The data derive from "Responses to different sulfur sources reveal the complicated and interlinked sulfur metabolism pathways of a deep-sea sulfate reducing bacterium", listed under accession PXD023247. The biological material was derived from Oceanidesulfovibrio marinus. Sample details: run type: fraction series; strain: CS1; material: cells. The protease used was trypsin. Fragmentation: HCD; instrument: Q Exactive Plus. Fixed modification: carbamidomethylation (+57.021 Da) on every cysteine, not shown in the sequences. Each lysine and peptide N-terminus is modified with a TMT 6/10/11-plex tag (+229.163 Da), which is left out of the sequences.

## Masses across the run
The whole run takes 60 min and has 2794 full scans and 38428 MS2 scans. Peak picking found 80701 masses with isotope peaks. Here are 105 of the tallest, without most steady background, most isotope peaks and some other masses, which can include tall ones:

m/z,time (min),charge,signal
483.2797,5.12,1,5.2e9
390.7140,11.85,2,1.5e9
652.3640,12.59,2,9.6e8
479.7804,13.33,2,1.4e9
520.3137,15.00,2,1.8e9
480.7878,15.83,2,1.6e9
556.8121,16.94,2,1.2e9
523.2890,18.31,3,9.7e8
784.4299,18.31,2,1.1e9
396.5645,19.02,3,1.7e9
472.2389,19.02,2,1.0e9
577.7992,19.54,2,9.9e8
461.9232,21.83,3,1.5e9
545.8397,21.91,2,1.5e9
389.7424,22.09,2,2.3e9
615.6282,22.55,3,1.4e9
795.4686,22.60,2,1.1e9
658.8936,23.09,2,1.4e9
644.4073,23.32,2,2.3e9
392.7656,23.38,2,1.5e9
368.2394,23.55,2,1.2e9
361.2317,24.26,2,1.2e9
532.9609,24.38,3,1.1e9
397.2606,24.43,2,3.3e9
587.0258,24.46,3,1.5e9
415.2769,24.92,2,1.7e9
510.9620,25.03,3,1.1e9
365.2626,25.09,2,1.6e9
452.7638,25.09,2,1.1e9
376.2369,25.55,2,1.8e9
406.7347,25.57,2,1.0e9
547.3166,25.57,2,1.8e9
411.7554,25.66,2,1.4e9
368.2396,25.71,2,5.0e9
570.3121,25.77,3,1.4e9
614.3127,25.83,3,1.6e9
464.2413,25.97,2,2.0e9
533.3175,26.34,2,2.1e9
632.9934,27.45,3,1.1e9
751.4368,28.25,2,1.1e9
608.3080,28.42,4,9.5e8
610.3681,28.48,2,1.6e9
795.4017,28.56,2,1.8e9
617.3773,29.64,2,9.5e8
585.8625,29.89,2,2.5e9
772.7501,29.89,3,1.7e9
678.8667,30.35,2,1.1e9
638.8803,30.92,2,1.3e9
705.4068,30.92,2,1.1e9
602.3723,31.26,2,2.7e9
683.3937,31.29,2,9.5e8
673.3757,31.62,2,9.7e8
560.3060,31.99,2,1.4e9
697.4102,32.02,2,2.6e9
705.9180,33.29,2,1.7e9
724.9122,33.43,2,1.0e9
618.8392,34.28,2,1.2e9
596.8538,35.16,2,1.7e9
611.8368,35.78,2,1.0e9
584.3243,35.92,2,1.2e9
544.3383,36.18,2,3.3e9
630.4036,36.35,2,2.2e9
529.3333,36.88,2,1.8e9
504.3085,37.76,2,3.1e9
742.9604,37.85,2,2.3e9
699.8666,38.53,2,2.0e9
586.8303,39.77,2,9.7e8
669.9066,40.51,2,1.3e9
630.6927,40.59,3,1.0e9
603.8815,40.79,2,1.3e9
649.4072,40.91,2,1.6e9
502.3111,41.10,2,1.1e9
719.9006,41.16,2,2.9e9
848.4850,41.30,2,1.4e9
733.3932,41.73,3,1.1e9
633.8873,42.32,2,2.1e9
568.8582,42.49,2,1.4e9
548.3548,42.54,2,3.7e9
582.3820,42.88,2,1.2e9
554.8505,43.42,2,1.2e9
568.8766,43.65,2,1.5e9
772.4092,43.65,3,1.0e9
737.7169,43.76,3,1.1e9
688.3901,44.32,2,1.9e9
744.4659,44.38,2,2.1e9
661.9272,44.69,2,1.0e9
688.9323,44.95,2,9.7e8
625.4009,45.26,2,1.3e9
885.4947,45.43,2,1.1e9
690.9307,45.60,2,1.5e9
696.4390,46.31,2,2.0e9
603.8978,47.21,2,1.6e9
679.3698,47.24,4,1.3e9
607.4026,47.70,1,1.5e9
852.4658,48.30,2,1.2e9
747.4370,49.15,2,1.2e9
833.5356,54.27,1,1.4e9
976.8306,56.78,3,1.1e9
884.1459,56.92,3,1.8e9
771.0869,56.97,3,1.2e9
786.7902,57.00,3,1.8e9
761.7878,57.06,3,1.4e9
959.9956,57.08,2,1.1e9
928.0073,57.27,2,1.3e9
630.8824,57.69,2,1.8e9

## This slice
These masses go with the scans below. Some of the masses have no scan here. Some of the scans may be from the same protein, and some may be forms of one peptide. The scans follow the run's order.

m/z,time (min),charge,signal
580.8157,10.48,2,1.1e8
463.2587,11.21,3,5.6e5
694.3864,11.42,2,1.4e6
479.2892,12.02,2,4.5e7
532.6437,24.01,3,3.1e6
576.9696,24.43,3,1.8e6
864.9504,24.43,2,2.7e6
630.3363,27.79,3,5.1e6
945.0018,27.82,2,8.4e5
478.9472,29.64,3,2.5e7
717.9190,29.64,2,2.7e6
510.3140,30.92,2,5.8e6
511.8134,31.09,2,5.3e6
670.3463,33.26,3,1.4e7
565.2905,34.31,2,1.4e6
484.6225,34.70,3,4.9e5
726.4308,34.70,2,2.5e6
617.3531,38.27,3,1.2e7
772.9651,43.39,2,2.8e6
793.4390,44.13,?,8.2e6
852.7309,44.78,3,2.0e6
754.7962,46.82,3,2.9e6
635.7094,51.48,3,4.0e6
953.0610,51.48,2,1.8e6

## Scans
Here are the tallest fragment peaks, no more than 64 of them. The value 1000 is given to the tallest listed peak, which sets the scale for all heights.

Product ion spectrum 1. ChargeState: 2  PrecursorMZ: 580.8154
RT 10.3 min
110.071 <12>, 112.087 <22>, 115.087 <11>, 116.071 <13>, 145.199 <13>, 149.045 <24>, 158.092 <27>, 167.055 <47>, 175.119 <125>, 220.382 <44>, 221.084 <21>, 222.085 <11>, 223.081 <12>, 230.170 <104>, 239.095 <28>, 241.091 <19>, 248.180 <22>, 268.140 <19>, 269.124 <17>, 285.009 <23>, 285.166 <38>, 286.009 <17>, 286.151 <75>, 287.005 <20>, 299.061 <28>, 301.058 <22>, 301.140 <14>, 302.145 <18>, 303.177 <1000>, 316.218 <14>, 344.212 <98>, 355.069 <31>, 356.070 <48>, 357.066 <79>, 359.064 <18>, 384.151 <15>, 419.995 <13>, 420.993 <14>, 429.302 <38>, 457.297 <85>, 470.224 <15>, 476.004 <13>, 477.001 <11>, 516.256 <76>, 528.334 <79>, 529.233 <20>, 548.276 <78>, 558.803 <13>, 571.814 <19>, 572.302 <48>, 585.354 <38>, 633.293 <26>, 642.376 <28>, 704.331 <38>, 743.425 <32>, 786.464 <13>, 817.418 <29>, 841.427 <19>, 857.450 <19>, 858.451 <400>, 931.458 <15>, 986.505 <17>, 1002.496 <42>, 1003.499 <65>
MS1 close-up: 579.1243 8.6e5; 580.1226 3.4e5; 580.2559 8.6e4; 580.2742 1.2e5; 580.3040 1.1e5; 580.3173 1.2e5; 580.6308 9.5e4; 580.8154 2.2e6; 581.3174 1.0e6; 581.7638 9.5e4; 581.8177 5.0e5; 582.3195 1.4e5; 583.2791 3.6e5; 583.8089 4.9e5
Best match: NLAGGTDQR
Estimated probability: 0.99
Source protein: Translocation protein TolB (DQK91_09460, A0A6P1ZGY7)
Matched peaks:
112.09	Imm-R-NH3
158.09	y1-NH3
175.12	y1
230.17	tag ion
285.17	y2-H2O
286.15	y2-NH3
303.18	y2
316.22	a1
344.21	b1
429.30	a2
457.30	b2
528.33	b3
571.81	precursor-H2O++
572.30	precursor-NH3++
585.35	b4
633.29	y6
642.38	b5
704.33	y7
743.43	b6
817.42	y8
841.43	b7-NH3
858.45	b7
986.51	b8

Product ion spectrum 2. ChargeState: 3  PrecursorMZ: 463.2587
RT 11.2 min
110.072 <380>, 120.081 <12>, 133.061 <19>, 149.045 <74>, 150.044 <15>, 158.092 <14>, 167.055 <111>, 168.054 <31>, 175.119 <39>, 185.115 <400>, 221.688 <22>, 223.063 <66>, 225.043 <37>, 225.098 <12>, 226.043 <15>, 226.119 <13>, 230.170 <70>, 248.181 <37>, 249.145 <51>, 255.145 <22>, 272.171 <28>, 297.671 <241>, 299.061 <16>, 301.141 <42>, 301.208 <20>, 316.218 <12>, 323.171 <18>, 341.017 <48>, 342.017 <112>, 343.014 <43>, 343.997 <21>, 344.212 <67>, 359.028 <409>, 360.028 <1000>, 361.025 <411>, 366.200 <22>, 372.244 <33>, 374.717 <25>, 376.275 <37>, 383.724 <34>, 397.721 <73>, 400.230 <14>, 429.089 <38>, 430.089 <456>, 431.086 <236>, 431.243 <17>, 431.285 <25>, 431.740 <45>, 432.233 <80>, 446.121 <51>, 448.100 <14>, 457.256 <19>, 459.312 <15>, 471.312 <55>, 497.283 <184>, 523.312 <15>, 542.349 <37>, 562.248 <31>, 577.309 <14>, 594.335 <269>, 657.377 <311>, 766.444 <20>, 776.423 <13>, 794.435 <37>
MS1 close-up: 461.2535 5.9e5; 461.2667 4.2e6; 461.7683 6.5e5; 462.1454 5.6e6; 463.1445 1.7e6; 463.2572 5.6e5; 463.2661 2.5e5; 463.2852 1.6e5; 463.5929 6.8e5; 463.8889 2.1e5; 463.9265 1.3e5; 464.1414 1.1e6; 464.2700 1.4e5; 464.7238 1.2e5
Best match: AAVADHPPQPR
Estimated probability: 0.99
Source protein: endopeptidase La (DQK91_03750, A0A6P1ZN64)
Matched peaks:
110.07	Imm-H
158.09	y1-NH3
175.12	y1
230.17	tag ion
249.15	y4++
255.15	y2-NH3
272.17	y2
297.67	y5++
301.21	b1
323.17	internal PPQ
366.20	y6++
372.24	b2
397.72	b6++
400.23	y3
457.26	precursor-H2O+++
471.31	b3
497.28	y4
542.35	b4
577.31	y5-NH3
594.34	y5
657.38	b5
766.44	a6
776.42	b6-H2O
794.44	b6

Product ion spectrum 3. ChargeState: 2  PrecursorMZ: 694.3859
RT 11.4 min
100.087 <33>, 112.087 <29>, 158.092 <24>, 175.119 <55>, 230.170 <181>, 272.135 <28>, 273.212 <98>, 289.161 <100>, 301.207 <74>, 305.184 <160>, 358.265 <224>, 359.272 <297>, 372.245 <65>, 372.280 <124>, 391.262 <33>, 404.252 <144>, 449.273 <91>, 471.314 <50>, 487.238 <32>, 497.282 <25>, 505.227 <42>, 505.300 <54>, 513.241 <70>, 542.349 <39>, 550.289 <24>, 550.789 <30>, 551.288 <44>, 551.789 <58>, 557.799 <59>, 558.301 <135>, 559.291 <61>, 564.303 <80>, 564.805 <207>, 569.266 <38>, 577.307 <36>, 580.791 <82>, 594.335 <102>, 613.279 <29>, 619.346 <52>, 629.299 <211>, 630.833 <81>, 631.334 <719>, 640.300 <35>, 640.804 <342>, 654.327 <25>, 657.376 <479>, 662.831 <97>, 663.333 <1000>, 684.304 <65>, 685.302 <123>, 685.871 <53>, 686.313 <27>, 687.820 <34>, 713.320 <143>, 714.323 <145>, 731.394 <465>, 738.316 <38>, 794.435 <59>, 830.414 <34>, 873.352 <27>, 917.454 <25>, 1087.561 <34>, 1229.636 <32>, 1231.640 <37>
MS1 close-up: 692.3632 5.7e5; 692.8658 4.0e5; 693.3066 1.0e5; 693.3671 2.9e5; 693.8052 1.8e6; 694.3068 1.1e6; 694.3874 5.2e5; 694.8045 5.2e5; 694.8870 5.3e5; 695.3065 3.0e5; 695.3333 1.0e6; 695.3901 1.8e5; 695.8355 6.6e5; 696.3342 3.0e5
The same neutral mass as scan 2, at another charge and at about the same time. Shared peaks include that scan's b2, b3, b4, b5, b6, y1, y4 and y5.
Best match: AAVADHPPQPR
Estimated probability: 0.99
Source protein: endopeptidase La (DQK91_03750, A0A6P1ZN64)
Matched peaks:
112.09	Imm-R-NH3
158.09	y1-NH3
175.12	y1
230.17	tag ion
273.21	a1
289.16	y5-NH3++
301.21	b1
372.25	b2
471.31	b3
497.28	y4
542.35	b4
550.29	b9-NH3++
550.79	b9-NH3++ isotope
577.31	y5-NH3
594.34	y5
657.38	b5
685.87	precursor-NH3++
731.39	y6
794.44	b6
917.45	y8
1087.56	y10

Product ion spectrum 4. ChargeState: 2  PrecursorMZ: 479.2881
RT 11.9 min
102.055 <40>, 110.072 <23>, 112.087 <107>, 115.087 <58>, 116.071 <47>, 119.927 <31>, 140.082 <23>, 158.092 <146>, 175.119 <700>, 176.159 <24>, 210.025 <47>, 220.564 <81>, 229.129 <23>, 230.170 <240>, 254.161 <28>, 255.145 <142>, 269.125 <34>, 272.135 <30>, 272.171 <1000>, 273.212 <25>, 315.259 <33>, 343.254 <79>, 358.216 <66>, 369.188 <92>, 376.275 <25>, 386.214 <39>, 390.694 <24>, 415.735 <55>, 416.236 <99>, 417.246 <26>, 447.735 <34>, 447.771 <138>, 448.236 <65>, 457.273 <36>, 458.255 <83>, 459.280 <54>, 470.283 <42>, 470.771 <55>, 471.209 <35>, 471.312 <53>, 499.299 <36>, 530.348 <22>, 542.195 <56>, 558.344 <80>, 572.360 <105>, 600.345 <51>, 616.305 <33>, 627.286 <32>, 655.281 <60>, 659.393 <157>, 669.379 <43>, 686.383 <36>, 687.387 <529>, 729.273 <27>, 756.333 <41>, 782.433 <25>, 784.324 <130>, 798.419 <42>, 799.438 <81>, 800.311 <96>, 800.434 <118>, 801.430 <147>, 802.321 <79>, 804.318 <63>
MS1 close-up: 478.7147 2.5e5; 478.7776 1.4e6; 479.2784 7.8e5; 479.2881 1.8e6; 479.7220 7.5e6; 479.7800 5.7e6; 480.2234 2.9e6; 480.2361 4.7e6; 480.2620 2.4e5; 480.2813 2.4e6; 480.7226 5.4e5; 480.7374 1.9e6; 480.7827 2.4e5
Best match: QTLPGGR
Estimated probability: 0.50
Source protein: endopeptidase La (DQK91_03750, A0A6P1ZN64), if the peptide is right
Matched peaks:
112.09	Imm-R-NH3
158.09	y1-NH3
175.12	y1
230.17	tag ion
272.14	y3-NH3
369.19	y4-NH3
386.21	y4
459.28	b2
470.28	precursor-H2O++
470.77	precursor-NH3++
499.30	y5
572.36	b3
600.35	y6

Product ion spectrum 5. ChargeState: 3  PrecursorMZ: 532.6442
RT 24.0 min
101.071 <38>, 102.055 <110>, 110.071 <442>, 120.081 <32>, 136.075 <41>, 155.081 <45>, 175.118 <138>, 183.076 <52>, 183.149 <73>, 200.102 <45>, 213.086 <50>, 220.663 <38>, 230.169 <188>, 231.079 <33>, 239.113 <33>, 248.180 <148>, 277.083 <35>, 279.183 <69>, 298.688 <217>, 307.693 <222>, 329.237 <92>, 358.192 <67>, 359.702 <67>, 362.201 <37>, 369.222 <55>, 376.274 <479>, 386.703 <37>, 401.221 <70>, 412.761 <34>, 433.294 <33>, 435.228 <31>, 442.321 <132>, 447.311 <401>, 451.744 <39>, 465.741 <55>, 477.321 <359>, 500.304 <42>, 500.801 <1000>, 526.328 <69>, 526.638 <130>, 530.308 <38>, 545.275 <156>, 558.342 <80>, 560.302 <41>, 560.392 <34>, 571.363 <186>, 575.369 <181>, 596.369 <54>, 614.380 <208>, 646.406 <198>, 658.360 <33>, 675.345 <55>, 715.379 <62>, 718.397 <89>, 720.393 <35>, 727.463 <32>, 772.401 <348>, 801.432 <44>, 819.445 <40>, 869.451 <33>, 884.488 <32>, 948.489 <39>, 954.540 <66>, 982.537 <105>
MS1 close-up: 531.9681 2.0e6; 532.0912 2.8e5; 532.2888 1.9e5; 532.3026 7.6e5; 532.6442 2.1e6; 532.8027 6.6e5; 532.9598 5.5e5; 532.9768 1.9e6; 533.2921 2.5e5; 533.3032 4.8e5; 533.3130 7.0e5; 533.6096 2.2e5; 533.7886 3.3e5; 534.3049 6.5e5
Best match: EADLGGPIHTK
Estimated probability: 0.99
Source protein: endopeptidase La (DQK91_03750, A0A6P1ZN64)
Matched peaks:
102.06	Imm-E
110.07	Imm-H
155.08	internal GP
230.17	tag ion
239.11	internal HT
298.69	y3-H2O++
307.69	y3++
376.27	y1
412.76	y5++
477.32	y2
526.33	y8++
526.64	precursor-H2O+++
545.28	b3
560.30	b9++
596.37	y3-H2O
614.38	y3
658.36	b4
715.38	b5
727.46	y4
772.40	b6
869.45	b7
954.54	a8
982.54	b8

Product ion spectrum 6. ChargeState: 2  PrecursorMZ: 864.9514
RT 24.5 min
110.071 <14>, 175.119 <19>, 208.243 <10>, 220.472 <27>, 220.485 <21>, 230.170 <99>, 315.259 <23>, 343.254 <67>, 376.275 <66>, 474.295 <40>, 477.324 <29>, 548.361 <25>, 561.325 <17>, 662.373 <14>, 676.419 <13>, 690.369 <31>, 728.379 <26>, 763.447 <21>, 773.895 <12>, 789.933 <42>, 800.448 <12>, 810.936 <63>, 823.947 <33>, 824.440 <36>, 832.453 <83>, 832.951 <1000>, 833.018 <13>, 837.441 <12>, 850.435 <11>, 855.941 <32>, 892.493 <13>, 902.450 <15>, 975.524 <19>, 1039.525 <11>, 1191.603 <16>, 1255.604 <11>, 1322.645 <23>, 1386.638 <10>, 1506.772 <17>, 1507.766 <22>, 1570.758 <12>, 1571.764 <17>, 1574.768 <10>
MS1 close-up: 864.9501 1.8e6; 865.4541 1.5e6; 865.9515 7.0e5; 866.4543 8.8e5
Best match: LMSEM(ox)ESQATK
Estimated probability: 0.99
Source protein: endopeptidase La (DQK91_03750, A0A6P1ZN64)
Matched peaks:
230.17	tag ion
315.26	a1
343.25	b1
376.28	y1
474.30	b2
477.32	y2
548.36	y3
561.33	b3
662.37	a4
676.42	y4
690.37	b4
763.45	y5
832.95	precursor-CH4SO++
855.94	precursor-H2O++
892.49	y6
902.45	b6-CH4SO
975.52	y7-CH4SO
1039.53	y7
1191.60	y9-CH4SO
1255.60	y9
1322.65	y10-CH4SO
1386.64	y10

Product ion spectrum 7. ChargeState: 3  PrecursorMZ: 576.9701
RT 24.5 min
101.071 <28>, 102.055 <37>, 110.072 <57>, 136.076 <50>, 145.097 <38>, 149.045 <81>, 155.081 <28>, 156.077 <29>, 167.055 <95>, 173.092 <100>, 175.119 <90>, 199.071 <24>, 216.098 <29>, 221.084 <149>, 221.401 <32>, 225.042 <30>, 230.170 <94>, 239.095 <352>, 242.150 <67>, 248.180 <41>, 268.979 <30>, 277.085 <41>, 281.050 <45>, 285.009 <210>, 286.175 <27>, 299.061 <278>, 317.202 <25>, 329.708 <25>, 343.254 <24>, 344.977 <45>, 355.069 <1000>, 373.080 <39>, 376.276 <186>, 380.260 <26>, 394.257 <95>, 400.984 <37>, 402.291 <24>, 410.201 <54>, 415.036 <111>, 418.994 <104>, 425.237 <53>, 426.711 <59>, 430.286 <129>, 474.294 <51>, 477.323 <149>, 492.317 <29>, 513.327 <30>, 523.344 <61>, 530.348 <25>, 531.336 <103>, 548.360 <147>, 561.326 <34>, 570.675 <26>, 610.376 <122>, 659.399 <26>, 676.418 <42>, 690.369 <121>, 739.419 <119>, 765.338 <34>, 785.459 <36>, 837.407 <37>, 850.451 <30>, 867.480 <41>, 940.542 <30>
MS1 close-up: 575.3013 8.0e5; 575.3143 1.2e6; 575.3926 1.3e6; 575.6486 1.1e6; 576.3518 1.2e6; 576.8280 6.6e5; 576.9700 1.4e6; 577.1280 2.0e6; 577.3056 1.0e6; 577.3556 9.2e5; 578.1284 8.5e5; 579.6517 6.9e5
The same neutral mass as scan 6, in a different charge state and at about the same time. The peaks in common include scan 6's b1, b2, b3, b4, y1, y2, y3 and y4.
Best match: LMSEM(ox)ESQATK
Estimated probability: 0.99
Source protein: endopeptidase La (DQK91_03750, A0A6P1ZN64)
Matched peaks:
101.07	Imm-Q
102.06	Imm-E
230.17	tag ion
329.71	y4-H2O++
343.25	b1
376.28	y1
474.29	b2
477.32	y2
530.35	y3-H2O
531.34	y3-NH3
548.36	y3
561.33	b3
676.42	y4
690.37	b4
837.41	b5

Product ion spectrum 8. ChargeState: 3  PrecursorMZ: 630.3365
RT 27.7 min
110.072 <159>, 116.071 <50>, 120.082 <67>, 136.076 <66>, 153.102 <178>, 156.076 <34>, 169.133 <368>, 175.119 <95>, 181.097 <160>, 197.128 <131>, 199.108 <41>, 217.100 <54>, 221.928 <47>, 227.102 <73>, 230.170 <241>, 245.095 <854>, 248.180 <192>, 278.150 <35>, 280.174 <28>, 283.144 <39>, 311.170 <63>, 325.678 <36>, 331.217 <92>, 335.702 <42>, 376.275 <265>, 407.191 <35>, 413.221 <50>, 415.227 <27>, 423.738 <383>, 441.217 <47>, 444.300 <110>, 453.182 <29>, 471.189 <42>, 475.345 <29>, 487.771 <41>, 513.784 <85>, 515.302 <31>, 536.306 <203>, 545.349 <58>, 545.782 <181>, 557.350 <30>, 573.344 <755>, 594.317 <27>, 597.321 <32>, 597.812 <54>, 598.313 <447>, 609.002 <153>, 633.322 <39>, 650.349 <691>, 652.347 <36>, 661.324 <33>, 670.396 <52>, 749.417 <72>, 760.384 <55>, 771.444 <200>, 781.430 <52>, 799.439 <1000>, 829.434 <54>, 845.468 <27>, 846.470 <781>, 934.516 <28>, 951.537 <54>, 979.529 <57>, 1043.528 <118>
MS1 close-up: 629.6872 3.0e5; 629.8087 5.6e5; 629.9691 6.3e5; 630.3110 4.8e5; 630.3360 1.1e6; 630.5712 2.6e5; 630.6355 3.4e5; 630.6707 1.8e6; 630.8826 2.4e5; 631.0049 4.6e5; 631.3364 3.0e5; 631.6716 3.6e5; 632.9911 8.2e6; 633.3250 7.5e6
Best match: TLEPEPM(ox)PVNCK
Estimated probability: 0.99
Source protein: endopeptidase La (DQK91_03750, A0A6P1ZN64)
Matched peaks:
169.13	internal PV-CO
197.13	internal PV
199.11	internal EP-CO
217.10	internal PM(ox)-CO
227.10	internal EP
230.17	tag ion
245.10	internal PM(ox)
311.17	internal PVN
325.68	y3++
331.22	b1
376.28	y1
415.23	y5-NH3++
423.74	y5++
441.22	internal PM(ox)PV
444.30	b2
471.19	internal PEPM(ox)
513.78	y7-CH4SO++
536.31	y2
545.35	a3
545.78	y7++
573.34	b3
609.00	precursor-CH4SO+++
633.32	y3-NH3
650.35	y3
670.40	b4
749.42	y4
771.44	a5
781.43	b5-H2O
799.44	b5
846.47	y5
979.53	b7-CH4SO
1043.53	b7

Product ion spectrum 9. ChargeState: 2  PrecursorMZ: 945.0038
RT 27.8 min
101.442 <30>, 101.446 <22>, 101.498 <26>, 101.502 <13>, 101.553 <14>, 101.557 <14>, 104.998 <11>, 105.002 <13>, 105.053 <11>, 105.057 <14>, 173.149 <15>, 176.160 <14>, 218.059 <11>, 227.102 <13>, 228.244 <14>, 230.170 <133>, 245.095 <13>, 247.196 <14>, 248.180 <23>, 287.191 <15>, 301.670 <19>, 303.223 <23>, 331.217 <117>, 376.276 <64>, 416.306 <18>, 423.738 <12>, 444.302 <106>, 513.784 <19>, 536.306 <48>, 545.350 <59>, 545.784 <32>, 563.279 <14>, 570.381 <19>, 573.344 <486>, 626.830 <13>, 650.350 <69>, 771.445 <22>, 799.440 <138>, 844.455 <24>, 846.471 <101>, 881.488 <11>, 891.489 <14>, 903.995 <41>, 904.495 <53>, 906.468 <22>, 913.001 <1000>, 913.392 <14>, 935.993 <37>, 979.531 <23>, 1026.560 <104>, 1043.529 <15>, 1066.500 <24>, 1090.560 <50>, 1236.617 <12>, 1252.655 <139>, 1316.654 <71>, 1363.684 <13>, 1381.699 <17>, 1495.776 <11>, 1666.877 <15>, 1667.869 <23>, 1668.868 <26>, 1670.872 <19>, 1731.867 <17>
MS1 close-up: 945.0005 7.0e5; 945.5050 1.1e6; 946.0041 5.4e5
Same neutral mass as scan 8, at another charge and at about the same time. The peaks in common include that scan's b3, b5, b7, y1, y2, y3, y5 and y7++.
Best match: TLEPEPM(ox)PVNCK
Estimated probability: 0.99
Source protein: endopeptidase La (DQK91_03750, A0A6P1ZN64)
Matched peaks:
230.17	tag ion
303.22	a1
331.22	b1
376.28	y1
416.31	a2
444.30	b2
513.78	y7-CH4SO++
536.31	y2
545.35	a3
545.78	y7++
573.34	b3
650.35	y3
771.45	a5
799.44	b5
846.47	y5
913.00	precursor-CH4SO++
935.99	precursor-H2O++
979.53	b7-CH4SO
1026.56	y7-CH4SO
1043.53	b7
1090.56	y7
1252.66	y9-CH4SO
1316.65	y9
1381.70	y10-CH4SO

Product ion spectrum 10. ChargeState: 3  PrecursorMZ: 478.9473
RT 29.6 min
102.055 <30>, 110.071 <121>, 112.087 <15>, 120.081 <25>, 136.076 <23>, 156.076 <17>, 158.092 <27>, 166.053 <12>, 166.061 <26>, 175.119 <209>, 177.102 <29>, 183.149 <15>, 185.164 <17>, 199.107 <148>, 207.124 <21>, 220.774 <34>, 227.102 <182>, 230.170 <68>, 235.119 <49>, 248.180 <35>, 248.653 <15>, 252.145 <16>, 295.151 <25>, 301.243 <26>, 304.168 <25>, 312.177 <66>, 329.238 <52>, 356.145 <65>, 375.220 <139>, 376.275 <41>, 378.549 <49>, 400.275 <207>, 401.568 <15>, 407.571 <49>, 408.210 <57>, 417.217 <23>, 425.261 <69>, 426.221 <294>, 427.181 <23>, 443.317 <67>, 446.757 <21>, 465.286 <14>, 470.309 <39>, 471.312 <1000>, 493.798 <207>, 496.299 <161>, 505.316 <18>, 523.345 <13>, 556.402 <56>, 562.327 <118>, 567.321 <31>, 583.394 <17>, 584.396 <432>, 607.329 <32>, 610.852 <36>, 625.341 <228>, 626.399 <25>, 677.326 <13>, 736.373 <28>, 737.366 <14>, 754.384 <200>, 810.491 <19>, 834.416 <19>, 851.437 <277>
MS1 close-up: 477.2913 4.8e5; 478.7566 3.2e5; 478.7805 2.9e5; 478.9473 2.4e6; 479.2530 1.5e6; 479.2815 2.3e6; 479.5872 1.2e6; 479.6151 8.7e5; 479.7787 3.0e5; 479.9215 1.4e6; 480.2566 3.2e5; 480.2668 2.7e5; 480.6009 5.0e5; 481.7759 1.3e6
Best match: VAAIPEEALHR
Estimated probability: 0.99
Source protein: DinB family protein (E8L03_07775, A0ABX6NF30)
Matched peaks:
102.06	Imm-E
110.07	Imm-H
112.09	Imm-R-NH3
158.09	y1-NH3
175.12	y1
199.11	internal PE-CO
227.10	internal PE
230.17	tag ion
248.65	y4++
295.15	y2-NH3
301.24	a1
304.17	y5-H2O++
312.18	y2
329.24	b1
356.15	internal PEE
400.28	b2
417.22	y7-H2O++
425.26	y3
426.22	y7++
427.18	internal PEEA
443.32	a3
471.31	b3
496.30	y4
556.40	a4
584.40	b4
607.33	y5-H2O
625.34	y5
677.33	internal PEEALH
736.37	y6-H2O
754.38	y6
810.49	b6
834.42	y7-NH3
851.44	y7

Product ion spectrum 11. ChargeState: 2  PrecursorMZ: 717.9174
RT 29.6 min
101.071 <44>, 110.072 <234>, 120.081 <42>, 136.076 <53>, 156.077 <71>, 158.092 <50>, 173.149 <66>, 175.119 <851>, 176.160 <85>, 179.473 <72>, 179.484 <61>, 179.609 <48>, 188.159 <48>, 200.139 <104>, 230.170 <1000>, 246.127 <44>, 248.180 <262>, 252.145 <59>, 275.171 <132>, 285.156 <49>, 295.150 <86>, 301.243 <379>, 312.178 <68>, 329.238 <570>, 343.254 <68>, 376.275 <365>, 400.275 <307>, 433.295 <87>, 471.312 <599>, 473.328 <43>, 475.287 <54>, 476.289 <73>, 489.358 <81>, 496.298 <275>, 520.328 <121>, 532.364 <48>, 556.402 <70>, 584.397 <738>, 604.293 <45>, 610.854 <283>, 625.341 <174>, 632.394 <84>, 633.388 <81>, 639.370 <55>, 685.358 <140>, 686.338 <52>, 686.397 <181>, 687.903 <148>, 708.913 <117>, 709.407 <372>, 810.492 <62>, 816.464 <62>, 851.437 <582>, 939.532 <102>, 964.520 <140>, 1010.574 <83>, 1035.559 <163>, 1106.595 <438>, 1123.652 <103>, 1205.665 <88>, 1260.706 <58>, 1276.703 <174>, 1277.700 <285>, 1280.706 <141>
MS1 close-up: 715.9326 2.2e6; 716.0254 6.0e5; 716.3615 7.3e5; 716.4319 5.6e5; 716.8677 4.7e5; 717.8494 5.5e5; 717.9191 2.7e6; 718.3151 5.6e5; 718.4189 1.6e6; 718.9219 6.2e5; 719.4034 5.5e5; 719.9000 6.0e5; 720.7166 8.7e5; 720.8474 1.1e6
Same neutral mass as scan 10, in a different charge state and at about the same time. The peaks in common include scan 10's b3, b4, b6, y1, y2, y4, y5 and y7.
Best match: VAAIPEEALHR
Estimated probability: 0.99
Source protein: DinB family protein (E8L03_07775, A0ABX6NF30)
Matched peaks:
110.07	Imm-H
158.09	y1-NH3
175.12	y1
230.17	tag ion
295.15	y2-NH3
301.24	a1
312.18	y2
329.24	b1
400.28	b2
471.31	b3
496.30	y4
556.40	a4
584.40	b4
625.34	y5
708.91	precursor-H2O++
709.41	precursor-NH3++
810.49	b6
851.44	y7
939.53	b7
964.52	y8
1010.57	b8
1035.56	y9
1106.60	y10
1123.65	b9
1260.71	b10

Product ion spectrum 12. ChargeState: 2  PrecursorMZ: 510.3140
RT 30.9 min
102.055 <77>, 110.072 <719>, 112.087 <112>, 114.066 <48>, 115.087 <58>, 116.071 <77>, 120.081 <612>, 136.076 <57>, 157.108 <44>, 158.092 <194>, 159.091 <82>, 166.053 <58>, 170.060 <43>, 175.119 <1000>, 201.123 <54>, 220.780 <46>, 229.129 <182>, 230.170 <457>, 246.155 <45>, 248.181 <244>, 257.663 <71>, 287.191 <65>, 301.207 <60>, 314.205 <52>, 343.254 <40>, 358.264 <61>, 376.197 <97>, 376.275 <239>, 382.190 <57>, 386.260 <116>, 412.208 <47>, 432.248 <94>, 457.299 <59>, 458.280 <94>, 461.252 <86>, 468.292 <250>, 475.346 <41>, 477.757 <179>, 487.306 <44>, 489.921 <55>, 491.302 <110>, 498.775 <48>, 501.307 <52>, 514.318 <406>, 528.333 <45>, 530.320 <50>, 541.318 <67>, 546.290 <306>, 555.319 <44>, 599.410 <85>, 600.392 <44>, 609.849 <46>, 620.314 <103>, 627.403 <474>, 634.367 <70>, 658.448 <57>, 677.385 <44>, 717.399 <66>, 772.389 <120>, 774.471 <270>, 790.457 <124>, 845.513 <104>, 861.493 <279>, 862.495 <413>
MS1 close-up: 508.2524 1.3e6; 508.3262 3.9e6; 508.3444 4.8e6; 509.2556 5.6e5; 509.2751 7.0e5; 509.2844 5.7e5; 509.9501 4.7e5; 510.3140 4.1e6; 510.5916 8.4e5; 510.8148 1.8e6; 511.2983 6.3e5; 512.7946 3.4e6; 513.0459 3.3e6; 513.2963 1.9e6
Best match: GVQIFAR
Estimated probability: 0.98
Source protein: DinB family protein (E8L03_07775, A0ABX6NF30)
Matched peaks:
112.09	Imm-R-NH3
120.08	Imm-F
157.11	y1-H2O
158.09	y1-NH3
175.12	y1
229.13	y2-NH3
230.17	tag ion
246.16	y2
287.19	b1
358.26	a2
376.20	y3-NH3
386.26	b2
501.31	precursor-H2O++
514.32	b3
599.41	a4
627.40	b4
634.37	y5
774.47	b5
845.51	b6

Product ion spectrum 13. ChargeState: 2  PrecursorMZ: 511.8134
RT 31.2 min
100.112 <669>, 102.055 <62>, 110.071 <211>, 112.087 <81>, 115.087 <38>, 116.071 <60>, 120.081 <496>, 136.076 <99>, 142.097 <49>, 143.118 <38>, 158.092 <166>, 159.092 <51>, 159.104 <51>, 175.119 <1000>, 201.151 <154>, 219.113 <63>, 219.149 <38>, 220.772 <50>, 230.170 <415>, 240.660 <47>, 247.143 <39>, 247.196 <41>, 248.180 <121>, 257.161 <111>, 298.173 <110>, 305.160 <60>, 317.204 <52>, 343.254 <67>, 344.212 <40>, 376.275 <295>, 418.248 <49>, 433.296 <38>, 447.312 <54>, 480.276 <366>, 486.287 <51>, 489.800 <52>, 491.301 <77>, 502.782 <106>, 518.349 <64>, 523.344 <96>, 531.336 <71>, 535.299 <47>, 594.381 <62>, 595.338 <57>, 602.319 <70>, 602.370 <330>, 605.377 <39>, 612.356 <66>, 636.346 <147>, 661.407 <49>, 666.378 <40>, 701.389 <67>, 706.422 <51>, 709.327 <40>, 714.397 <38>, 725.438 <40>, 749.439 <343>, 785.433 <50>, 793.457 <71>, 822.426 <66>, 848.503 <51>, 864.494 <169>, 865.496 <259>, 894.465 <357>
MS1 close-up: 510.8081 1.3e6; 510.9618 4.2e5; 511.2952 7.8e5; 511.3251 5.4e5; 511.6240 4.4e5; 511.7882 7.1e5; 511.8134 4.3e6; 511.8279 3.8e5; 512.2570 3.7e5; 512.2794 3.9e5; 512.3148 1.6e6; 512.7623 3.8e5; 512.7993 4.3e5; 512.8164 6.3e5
Best match: STLAFVR
Estimated probability: 0.99
Source protein: Translocation protein TolB (DQK91_09460, A0A6P1ZGY7)
Matched peaks:
112.09	Imm-R-NH3
120.08	Imm-F
158.09	y1-NH3
175.12	y1
230.17	tag ion
257.16	y2-NH3
317.20	b1
418.25	b2
531.34	b3
602.37	b4
605.38	y5
706.42	y6
749.44	b5
848.50	b6

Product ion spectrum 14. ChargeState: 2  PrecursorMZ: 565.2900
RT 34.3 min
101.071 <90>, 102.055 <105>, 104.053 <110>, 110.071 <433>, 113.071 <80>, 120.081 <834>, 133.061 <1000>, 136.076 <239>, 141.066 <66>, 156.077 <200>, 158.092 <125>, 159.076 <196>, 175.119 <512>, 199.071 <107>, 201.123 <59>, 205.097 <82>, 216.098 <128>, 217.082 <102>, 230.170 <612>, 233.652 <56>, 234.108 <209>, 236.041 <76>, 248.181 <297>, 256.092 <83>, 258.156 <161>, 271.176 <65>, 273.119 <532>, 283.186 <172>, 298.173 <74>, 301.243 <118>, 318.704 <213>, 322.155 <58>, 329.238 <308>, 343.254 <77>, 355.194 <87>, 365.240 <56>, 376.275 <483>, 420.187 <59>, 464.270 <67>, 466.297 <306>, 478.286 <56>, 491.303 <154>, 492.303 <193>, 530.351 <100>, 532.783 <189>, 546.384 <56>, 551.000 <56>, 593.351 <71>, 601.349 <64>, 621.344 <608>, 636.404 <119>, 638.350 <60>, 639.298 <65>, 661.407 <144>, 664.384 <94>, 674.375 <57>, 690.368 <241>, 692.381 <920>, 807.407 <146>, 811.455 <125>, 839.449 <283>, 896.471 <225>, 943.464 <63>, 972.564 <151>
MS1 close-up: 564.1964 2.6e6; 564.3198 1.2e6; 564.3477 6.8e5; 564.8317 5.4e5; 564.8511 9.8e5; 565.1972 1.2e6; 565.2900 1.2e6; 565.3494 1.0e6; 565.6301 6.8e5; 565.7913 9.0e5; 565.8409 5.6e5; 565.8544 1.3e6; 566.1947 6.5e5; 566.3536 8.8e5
Best match: VYEAFGTN
Estimated probability: 0.99
Source protein: Translocation protein TolB (DQK91_09460, A0A6P1ZGY7)
Matched peaks:
102.06	Imm-E
120.08	Imm-F
133.06	y1
136.08	Imm-Y
141.07	internal GT-H2O
159.08	internal GT
205.10	internal FG
216.10	y2-H2O
217.08	y2-NH3
230.17	tag ion
234.11	y2
273.12	y3-H2O
301.24	a1
329.24	b1
420.19	y4-H2O
492.30	b2
593.35	a3
621.34	b3
664.38	a4
674.38	b4-H2O
692.38	b4
811.46	a5
839.45	b5
896.47	b6

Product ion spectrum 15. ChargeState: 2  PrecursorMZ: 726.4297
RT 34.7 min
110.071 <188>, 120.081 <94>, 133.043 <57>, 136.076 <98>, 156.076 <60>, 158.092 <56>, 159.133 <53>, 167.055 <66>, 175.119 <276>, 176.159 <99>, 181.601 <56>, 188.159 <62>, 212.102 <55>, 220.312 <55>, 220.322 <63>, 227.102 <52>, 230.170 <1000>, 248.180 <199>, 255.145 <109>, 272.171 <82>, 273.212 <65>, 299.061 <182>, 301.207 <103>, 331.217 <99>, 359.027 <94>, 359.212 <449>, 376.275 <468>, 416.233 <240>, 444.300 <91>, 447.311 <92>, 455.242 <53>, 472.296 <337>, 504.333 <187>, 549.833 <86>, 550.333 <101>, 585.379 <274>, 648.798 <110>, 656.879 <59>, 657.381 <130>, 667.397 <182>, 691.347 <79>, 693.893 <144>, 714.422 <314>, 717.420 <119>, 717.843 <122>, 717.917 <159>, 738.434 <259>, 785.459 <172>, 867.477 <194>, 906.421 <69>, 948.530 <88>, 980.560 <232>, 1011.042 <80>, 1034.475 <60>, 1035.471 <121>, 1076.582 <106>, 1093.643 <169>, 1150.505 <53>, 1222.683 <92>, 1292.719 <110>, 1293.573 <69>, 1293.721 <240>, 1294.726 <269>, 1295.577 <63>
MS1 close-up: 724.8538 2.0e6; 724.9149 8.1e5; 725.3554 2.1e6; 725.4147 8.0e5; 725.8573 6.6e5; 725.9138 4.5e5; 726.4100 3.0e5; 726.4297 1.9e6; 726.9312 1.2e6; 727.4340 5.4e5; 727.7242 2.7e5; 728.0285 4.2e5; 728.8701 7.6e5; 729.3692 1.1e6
Best match: EILEAYQK
Estimated probability: 0.99
Source protein: endopeptidase La (DQK91_03750, A0A6P1ZN64)
Matched peaks:
136.08	Imm-Y
230.17	tag ion
331.22	a1
359.21	b1
376.28	y1
444.30	a2
472.30	b2
504.33	y2
585.38	b3
667.40	y3
714.42	b4
717.42	precursor-H2O++
717.92	precursor-NH3++
738.43	y4
785.46	b5
867.48	y5
948.53	b6
980.56	y6
1076.58	b7
1093.64	y7

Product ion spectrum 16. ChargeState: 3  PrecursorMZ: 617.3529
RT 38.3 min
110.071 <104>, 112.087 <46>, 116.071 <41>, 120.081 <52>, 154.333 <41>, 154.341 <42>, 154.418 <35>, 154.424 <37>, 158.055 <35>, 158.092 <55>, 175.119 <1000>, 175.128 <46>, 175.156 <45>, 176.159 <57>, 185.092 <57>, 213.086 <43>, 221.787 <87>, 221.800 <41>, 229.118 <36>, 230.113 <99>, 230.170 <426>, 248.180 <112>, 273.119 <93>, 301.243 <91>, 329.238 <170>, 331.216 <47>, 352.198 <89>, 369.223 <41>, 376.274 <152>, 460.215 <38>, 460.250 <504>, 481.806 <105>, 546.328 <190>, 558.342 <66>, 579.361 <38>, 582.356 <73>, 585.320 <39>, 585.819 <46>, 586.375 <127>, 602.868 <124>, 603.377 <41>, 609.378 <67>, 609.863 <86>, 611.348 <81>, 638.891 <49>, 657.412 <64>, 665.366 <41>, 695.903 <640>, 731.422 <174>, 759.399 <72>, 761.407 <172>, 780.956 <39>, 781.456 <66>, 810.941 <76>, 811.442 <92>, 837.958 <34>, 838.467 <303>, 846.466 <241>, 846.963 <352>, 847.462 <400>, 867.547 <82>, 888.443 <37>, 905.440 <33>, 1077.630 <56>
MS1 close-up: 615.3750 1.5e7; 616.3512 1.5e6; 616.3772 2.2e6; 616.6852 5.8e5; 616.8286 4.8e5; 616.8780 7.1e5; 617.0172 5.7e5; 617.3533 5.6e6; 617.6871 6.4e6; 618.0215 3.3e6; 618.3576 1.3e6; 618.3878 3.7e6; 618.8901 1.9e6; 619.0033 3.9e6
Best match: VFKEELADAVDR
Estimated probability: 0.99
Source protein: endopeptidase La (DQK91_03750, A0A6P1ZN64)
Matched peaks:
112.09	Imm-R-NH3
120.08	Imm-F
158.09	y1-NH3
175.12	y1
230.17	tag ion
273.12	y2-NH3
301.24	a1
329.24	b1
460.25	y4
481.81	b4++
546.33	b5++
602.87	b6++
611.35	precursor-H2O+++
695.90	b8++
731.42	b9++
759.40	y7
761.41	y11++
780.96	b10++
781.46	b10++ isotope
838.47	b11++
888.44	y8

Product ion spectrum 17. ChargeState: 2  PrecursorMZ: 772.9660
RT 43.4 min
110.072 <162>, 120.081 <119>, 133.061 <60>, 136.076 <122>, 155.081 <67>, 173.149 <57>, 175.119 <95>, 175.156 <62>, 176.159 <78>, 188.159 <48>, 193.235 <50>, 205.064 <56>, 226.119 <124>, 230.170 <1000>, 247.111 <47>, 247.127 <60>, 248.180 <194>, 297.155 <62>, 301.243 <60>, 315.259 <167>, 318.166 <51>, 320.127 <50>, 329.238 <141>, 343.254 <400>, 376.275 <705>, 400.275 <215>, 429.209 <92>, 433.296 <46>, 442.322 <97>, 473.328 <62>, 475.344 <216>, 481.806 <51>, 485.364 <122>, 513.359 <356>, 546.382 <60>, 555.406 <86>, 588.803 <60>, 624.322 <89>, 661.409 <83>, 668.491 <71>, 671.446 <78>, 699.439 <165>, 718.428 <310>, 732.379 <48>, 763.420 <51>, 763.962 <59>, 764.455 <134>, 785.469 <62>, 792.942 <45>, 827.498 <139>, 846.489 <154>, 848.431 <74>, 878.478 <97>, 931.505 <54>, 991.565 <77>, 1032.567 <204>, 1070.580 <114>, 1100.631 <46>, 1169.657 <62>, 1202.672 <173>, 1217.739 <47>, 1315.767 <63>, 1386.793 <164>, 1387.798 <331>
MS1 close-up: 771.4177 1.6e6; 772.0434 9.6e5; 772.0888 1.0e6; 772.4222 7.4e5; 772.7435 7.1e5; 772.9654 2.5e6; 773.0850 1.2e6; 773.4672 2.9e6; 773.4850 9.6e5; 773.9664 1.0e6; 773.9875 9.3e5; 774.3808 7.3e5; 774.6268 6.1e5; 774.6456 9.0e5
Best match: LGLWQGGEVK
Estimated probability: 0.99
Source protein: Translocation protein TolB (DQK91_09460, A0A6P1ZGY7)
Matched peaks:
230.17	tag ion
315.26	a1
343.25	b1
376.28	y1
400.28	b2
475.34	y2
485.36	a3
513.36	b3
661.41	y4
671.45	a4
699.44	b4
718.43	y5
763.96	precursor-H2O++
764.46	precursor-NH3++
827.50	b5
846.49	y6
1032.57	y7
1070.58	b8
1169.66	b9
1202.67	y9

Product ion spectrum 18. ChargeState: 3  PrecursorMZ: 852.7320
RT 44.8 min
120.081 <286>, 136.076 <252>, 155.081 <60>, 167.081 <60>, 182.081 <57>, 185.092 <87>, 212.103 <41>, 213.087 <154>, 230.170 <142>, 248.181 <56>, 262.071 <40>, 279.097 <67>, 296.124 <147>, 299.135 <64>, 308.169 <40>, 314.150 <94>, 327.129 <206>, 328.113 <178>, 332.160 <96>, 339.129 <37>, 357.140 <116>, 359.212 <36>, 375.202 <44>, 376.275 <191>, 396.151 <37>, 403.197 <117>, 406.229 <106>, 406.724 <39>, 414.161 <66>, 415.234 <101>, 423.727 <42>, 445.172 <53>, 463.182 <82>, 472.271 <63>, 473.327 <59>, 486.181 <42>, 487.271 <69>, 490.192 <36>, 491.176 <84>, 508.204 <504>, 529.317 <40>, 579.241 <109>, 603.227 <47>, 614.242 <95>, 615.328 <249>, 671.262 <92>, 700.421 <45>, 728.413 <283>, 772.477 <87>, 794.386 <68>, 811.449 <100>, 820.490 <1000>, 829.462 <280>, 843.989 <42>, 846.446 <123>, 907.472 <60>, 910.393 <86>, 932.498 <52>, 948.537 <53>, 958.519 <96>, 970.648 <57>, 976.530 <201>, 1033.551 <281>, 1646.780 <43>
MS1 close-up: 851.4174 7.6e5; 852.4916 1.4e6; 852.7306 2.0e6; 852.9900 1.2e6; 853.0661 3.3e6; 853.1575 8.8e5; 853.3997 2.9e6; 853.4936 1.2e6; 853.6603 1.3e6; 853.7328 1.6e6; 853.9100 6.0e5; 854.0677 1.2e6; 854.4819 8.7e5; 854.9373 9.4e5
Best match: EQQITFGPGSDEQPSFAPDNY
Estimated probability: 0.99
Source protein: Translocation protein TolB (DQK91_09460, A0A6P1ZGY7)
Matched peaks:
120.08	Imm-F
136.08	Imm-Y
155.08	internal GP
167.08	internal PS-H2O
182.08	y1
185.09	internal PS
212.10	internal GPG
213.09	internal PD
230.17	tag ion
279.10	y2-NH3
296.12	y2
299.14	internal GPGS
314.15	internal PSF-H2O
327.13	internal PDN
332.16	internal PSF
357.14	internal PGSD
359.21	b1
403.20	internal TFGP
486.18	internal PGSDE
487.27	b2
490.19	y4-H2O
491.18	y4-NH3
508.20	y4
579.24	y5
614.24	internal PGSDEQ
615.33	b3
700.42	a4
728.41	b4
811.45	b5-H2O
829.46	b5
910.39	y8
948.54	a6
958.52	b6-H2O
976.53	b6
1033.55	b7
1646.78	b13

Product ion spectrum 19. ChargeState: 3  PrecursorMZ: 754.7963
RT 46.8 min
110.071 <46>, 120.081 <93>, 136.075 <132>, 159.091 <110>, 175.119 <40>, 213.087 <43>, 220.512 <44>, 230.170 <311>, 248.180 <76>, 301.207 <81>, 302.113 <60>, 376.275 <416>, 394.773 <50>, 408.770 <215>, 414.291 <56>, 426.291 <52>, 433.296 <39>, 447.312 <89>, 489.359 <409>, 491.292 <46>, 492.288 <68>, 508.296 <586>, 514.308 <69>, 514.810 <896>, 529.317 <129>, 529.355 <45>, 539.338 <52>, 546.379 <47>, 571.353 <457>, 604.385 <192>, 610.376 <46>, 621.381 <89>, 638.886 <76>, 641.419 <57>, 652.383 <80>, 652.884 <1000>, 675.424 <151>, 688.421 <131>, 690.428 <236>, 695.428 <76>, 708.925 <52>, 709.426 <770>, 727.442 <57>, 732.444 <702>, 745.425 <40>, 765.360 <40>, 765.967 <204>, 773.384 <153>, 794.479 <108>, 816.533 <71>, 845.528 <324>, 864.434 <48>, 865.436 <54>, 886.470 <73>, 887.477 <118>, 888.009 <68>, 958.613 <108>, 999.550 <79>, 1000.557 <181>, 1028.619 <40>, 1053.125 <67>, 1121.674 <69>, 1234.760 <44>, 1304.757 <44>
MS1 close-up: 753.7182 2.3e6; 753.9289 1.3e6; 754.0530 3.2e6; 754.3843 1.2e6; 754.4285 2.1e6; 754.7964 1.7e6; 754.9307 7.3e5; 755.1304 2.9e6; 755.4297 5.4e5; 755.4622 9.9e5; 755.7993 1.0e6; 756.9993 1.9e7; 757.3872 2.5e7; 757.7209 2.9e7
Best match: KTQPDIYLLGADLK
Estimated probability: 0.99
Source protein: Translocation protein TolB (DQK91_09460, A0A6P1ZGY7)
Matched peaks:
136.08	Imm-Y
213.09	internal PD
230.17	tag ion
376.28	y1
408.77	b3++
489.36	y2
514.81	b5++
571.35	b6++
604.39	y3
652.88	b7++
675.42	y4
709.43	b8++
732.44	y5
765.97	b9++
794.48	b10++
816.53	b3
845.53	y6
958.61	y7
1028.62	b5
1121.67	y8
1234.76	y9
1304.76	b7

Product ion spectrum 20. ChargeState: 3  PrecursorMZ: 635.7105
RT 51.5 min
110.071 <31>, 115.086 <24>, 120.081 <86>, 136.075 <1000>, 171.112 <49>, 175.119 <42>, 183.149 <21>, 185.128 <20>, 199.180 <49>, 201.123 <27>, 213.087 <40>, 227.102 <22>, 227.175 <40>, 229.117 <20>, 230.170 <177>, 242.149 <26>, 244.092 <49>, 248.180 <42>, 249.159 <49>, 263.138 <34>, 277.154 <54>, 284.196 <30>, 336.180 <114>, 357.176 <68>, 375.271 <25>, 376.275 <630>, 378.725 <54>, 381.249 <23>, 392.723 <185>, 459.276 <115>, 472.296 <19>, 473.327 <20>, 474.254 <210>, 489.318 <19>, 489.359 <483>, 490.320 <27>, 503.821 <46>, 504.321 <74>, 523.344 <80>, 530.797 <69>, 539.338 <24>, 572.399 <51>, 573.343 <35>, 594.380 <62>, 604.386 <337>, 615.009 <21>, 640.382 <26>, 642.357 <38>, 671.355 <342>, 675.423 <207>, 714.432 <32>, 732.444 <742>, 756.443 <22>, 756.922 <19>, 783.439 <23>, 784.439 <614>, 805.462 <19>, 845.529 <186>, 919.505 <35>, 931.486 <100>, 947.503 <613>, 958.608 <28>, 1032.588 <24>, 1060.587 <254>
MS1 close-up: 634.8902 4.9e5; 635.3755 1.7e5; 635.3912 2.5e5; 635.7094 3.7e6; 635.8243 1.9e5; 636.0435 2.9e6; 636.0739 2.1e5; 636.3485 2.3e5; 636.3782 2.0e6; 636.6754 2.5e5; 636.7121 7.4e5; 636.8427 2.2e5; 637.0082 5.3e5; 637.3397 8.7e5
Against scan 19, this peptide measures about 357.26 Da lighter. Shared peaks include scan 19's y1, y2, y3, y4, y5, y6 and y7. Moved by the same mass: that scan's b3 to 459.28 (b2 here), b5 to 671.36 (b4 here), b7 to 947.50 (b6 here).
Best match: TQPDIYLLGADLK
Estimated probability: 0.99
Source protein: Translocation protein TolB (DQK91_09460, A0A6P1ZGY7)
Matched peaks:
136.08	Imm-Y
171.11	internal LG
199.18	internal LL-CO
201.12	internal DI-CO
213.09	internal PD
227.18	internal LL
229.12	internal DI
230.17	tag ion
242.15	internal LGA
244.09	internal GAD
249.16	internal IY-CO
277.15	internal IY
284.20	internal LLG
357.18	internal LGAD
376.28	y1
459.28	b2
489.36	y2
604.39	y3
671.36	b4
675.42	y4
714.43	y5-H2O
732.44	y5
756.44	a5
784.44	b5
845.53	y6
919.51	a6
947.50	b6
958.61	y7
1032.59	a7
1060.59	b7

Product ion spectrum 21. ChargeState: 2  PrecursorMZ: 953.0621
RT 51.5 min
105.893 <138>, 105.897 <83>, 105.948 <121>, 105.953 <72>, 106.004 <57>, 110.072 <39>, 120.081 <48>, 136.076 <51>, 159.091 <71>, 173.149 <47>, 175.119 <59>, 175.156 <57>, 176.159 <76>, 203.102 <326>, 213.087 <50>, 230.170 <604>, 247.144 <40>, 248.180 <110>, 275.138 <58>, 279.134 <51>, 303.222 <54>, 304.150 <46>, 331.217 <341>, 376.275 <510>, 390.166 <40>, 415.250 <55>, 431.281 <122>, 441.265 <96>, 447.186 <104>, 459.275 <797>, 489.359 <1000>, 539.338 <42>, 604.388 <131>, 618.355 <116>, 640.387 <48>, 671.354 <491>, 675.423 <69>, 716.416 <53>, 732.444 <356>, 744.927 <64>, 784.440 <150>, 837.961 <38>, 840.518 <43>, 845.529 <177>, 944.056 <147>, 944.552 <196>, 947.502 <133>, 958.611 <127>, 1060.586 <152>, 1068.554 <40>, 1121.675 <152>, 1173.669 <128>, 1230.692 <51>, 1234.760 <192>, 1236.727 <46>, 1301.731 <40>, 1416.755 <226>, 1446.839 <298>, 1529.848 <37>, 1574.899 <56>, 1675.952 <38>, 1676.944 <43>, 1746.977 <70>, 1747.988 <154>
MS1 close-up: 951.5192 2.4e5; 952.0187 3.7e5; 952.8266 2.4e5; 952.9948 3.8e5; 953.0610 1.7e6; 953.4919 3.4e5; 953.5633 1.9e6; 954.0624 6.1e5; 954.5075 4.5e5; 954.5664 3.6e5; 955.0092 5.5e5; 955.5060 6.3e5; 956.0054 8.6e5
Same neutral mass as scan 20, in a different charge state and at about the same time. The peaks in common include scan 20's b7, y1, y2, y3, y4, y5, y6 and y7.
Best match: TQPDIYLLGADLK
Estimated probability: 0.99
Source protein: Translocation protein TolB (DQK91_09460, A0A6P1ZGY7)
Matched peaks:
136.08	Imm-Y
213.09	internal PD
230.17	tag ion
303.22	a1
331.22	b1
376.28	y1
431.28	a2
441.27	b2-H2O
459.28	b2
489.36	y2
604.39	y3
671.35	b4
675.42	y4
732.44	y5
784.44	b5
845.53	y6
944.06	precursor-H2O++
944.55	precursor-NH3++
947.50	b6
958.61	y7
1060.59	b7
1121.68	y8
1173.67	b8
1230.69	b9
1234.76	y9
1301.73	b10
1416.76	b11
1446.84	y11
1529.85	b12
1574.90	y12

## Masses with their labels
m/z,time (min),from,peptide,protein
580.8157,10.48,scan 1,NLAGGTDQR,Translocation protein TolB (A0A6P1ZGY7)
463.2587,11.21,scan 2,AAVADHPPQPR,endopeptidase La (A0A6P1ZN64)
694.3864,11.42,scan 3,AAVADHPPQPR,endopeptidase La (A0A6P1ZN64)
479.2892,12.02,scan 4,QTLPGGR (uncertain),"endopeptidase La (A0A6P1ZN64), if the peptide is right"
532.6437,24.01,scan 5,EADLGGPIHTK,endopeptidase La (A0A6P1ZN64)
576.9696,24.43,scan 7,LMSEM(ox)ESQATK,endopeptidase La (A0A6P1ZN64)
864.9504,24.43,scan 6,LMSEM(ox)ESQATK,endopeptidase La (A0A6P1ZN64)
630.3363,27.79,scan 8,TLEPEPM(ox)PVNCK,endopeptidase La (A0A6P1ZN64)
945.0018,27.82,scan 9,TLEPEPM(ox)PVNCK,endopeptidase La (A0A6P1ZN64)
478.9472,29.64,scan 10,VAAIPEEALHR,DinB family protein (A0ABX6NF30)
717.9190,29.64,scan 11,VAAIPEEALHR,DinB family protein (A0ABX6NF30)
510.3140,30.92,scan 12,GVQIFAR,DinB family protein (A0ABX6NF30)
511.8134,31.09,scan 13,STLAFVR,Translocation protein TolB (A0A6P1ZGY7)
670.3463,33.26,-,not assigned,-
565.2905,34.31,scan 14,VYEAFGTN,Translocation protein TolB (A0A6P1ZGY7)
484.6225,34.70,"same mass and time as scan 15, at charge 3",EILEAYQK,endopeptidase La (A0A6P1ZN64)
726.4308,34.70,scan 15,EILEAYQK,endopeptidase La (A0A6P1ZN64)
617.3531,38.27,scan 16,VFKEELADAVDR,endopeptidase La (A0A6P1ZN64)
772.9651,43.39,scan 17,LGLWQGGEVK,Translocation protein TolB (A0A6P1ZGY7)
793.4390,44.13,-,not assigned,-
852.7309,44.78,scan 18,EQQITFGPGSDEQPSFAPDNY,Translocation protein TolB (A0A6P1ZGY7)
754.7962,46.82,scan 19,KTQPDIYLLGADLK,Translocation protein TolB (A0A6P1ZGY7)
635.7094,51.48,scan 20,TQPDIYLLGADLK,Translocation protein TolB (A0A6P1ZGY7)
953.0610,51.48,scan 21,TQPDIYLLGADLK,Translocation protein TolB (A0A6P1ZGY7)

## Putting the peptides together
- Scans 1, 13, 14, 17, 18, 19, 20 and 21: 7 peptides of Translocation protein TolB (DQK91_09460, A0A6P1ZGY7). These scans cover residues 115-122, 161-167, 221-230, 257-270, 310-318 and 359-379 of its 423 residues.
- Scans 2, 3, 5, 6, 7, 8, 9, 15 and 16: 6 peptides of endopeptidase La (DQK91_03750, A0A6P1ZN64). These scans cover residues 32-42, 115-126, 146-153, 158-168, 419-430 and 618-628 of its 814 residues. Scan 4 may belong here too.
- Scans 10, 11 and 12: 2 peptides of DinB family protein (E8L03_07775, A0ABX6NF30). These scans cover residues 26-36 and 132-138 of its 167 residues.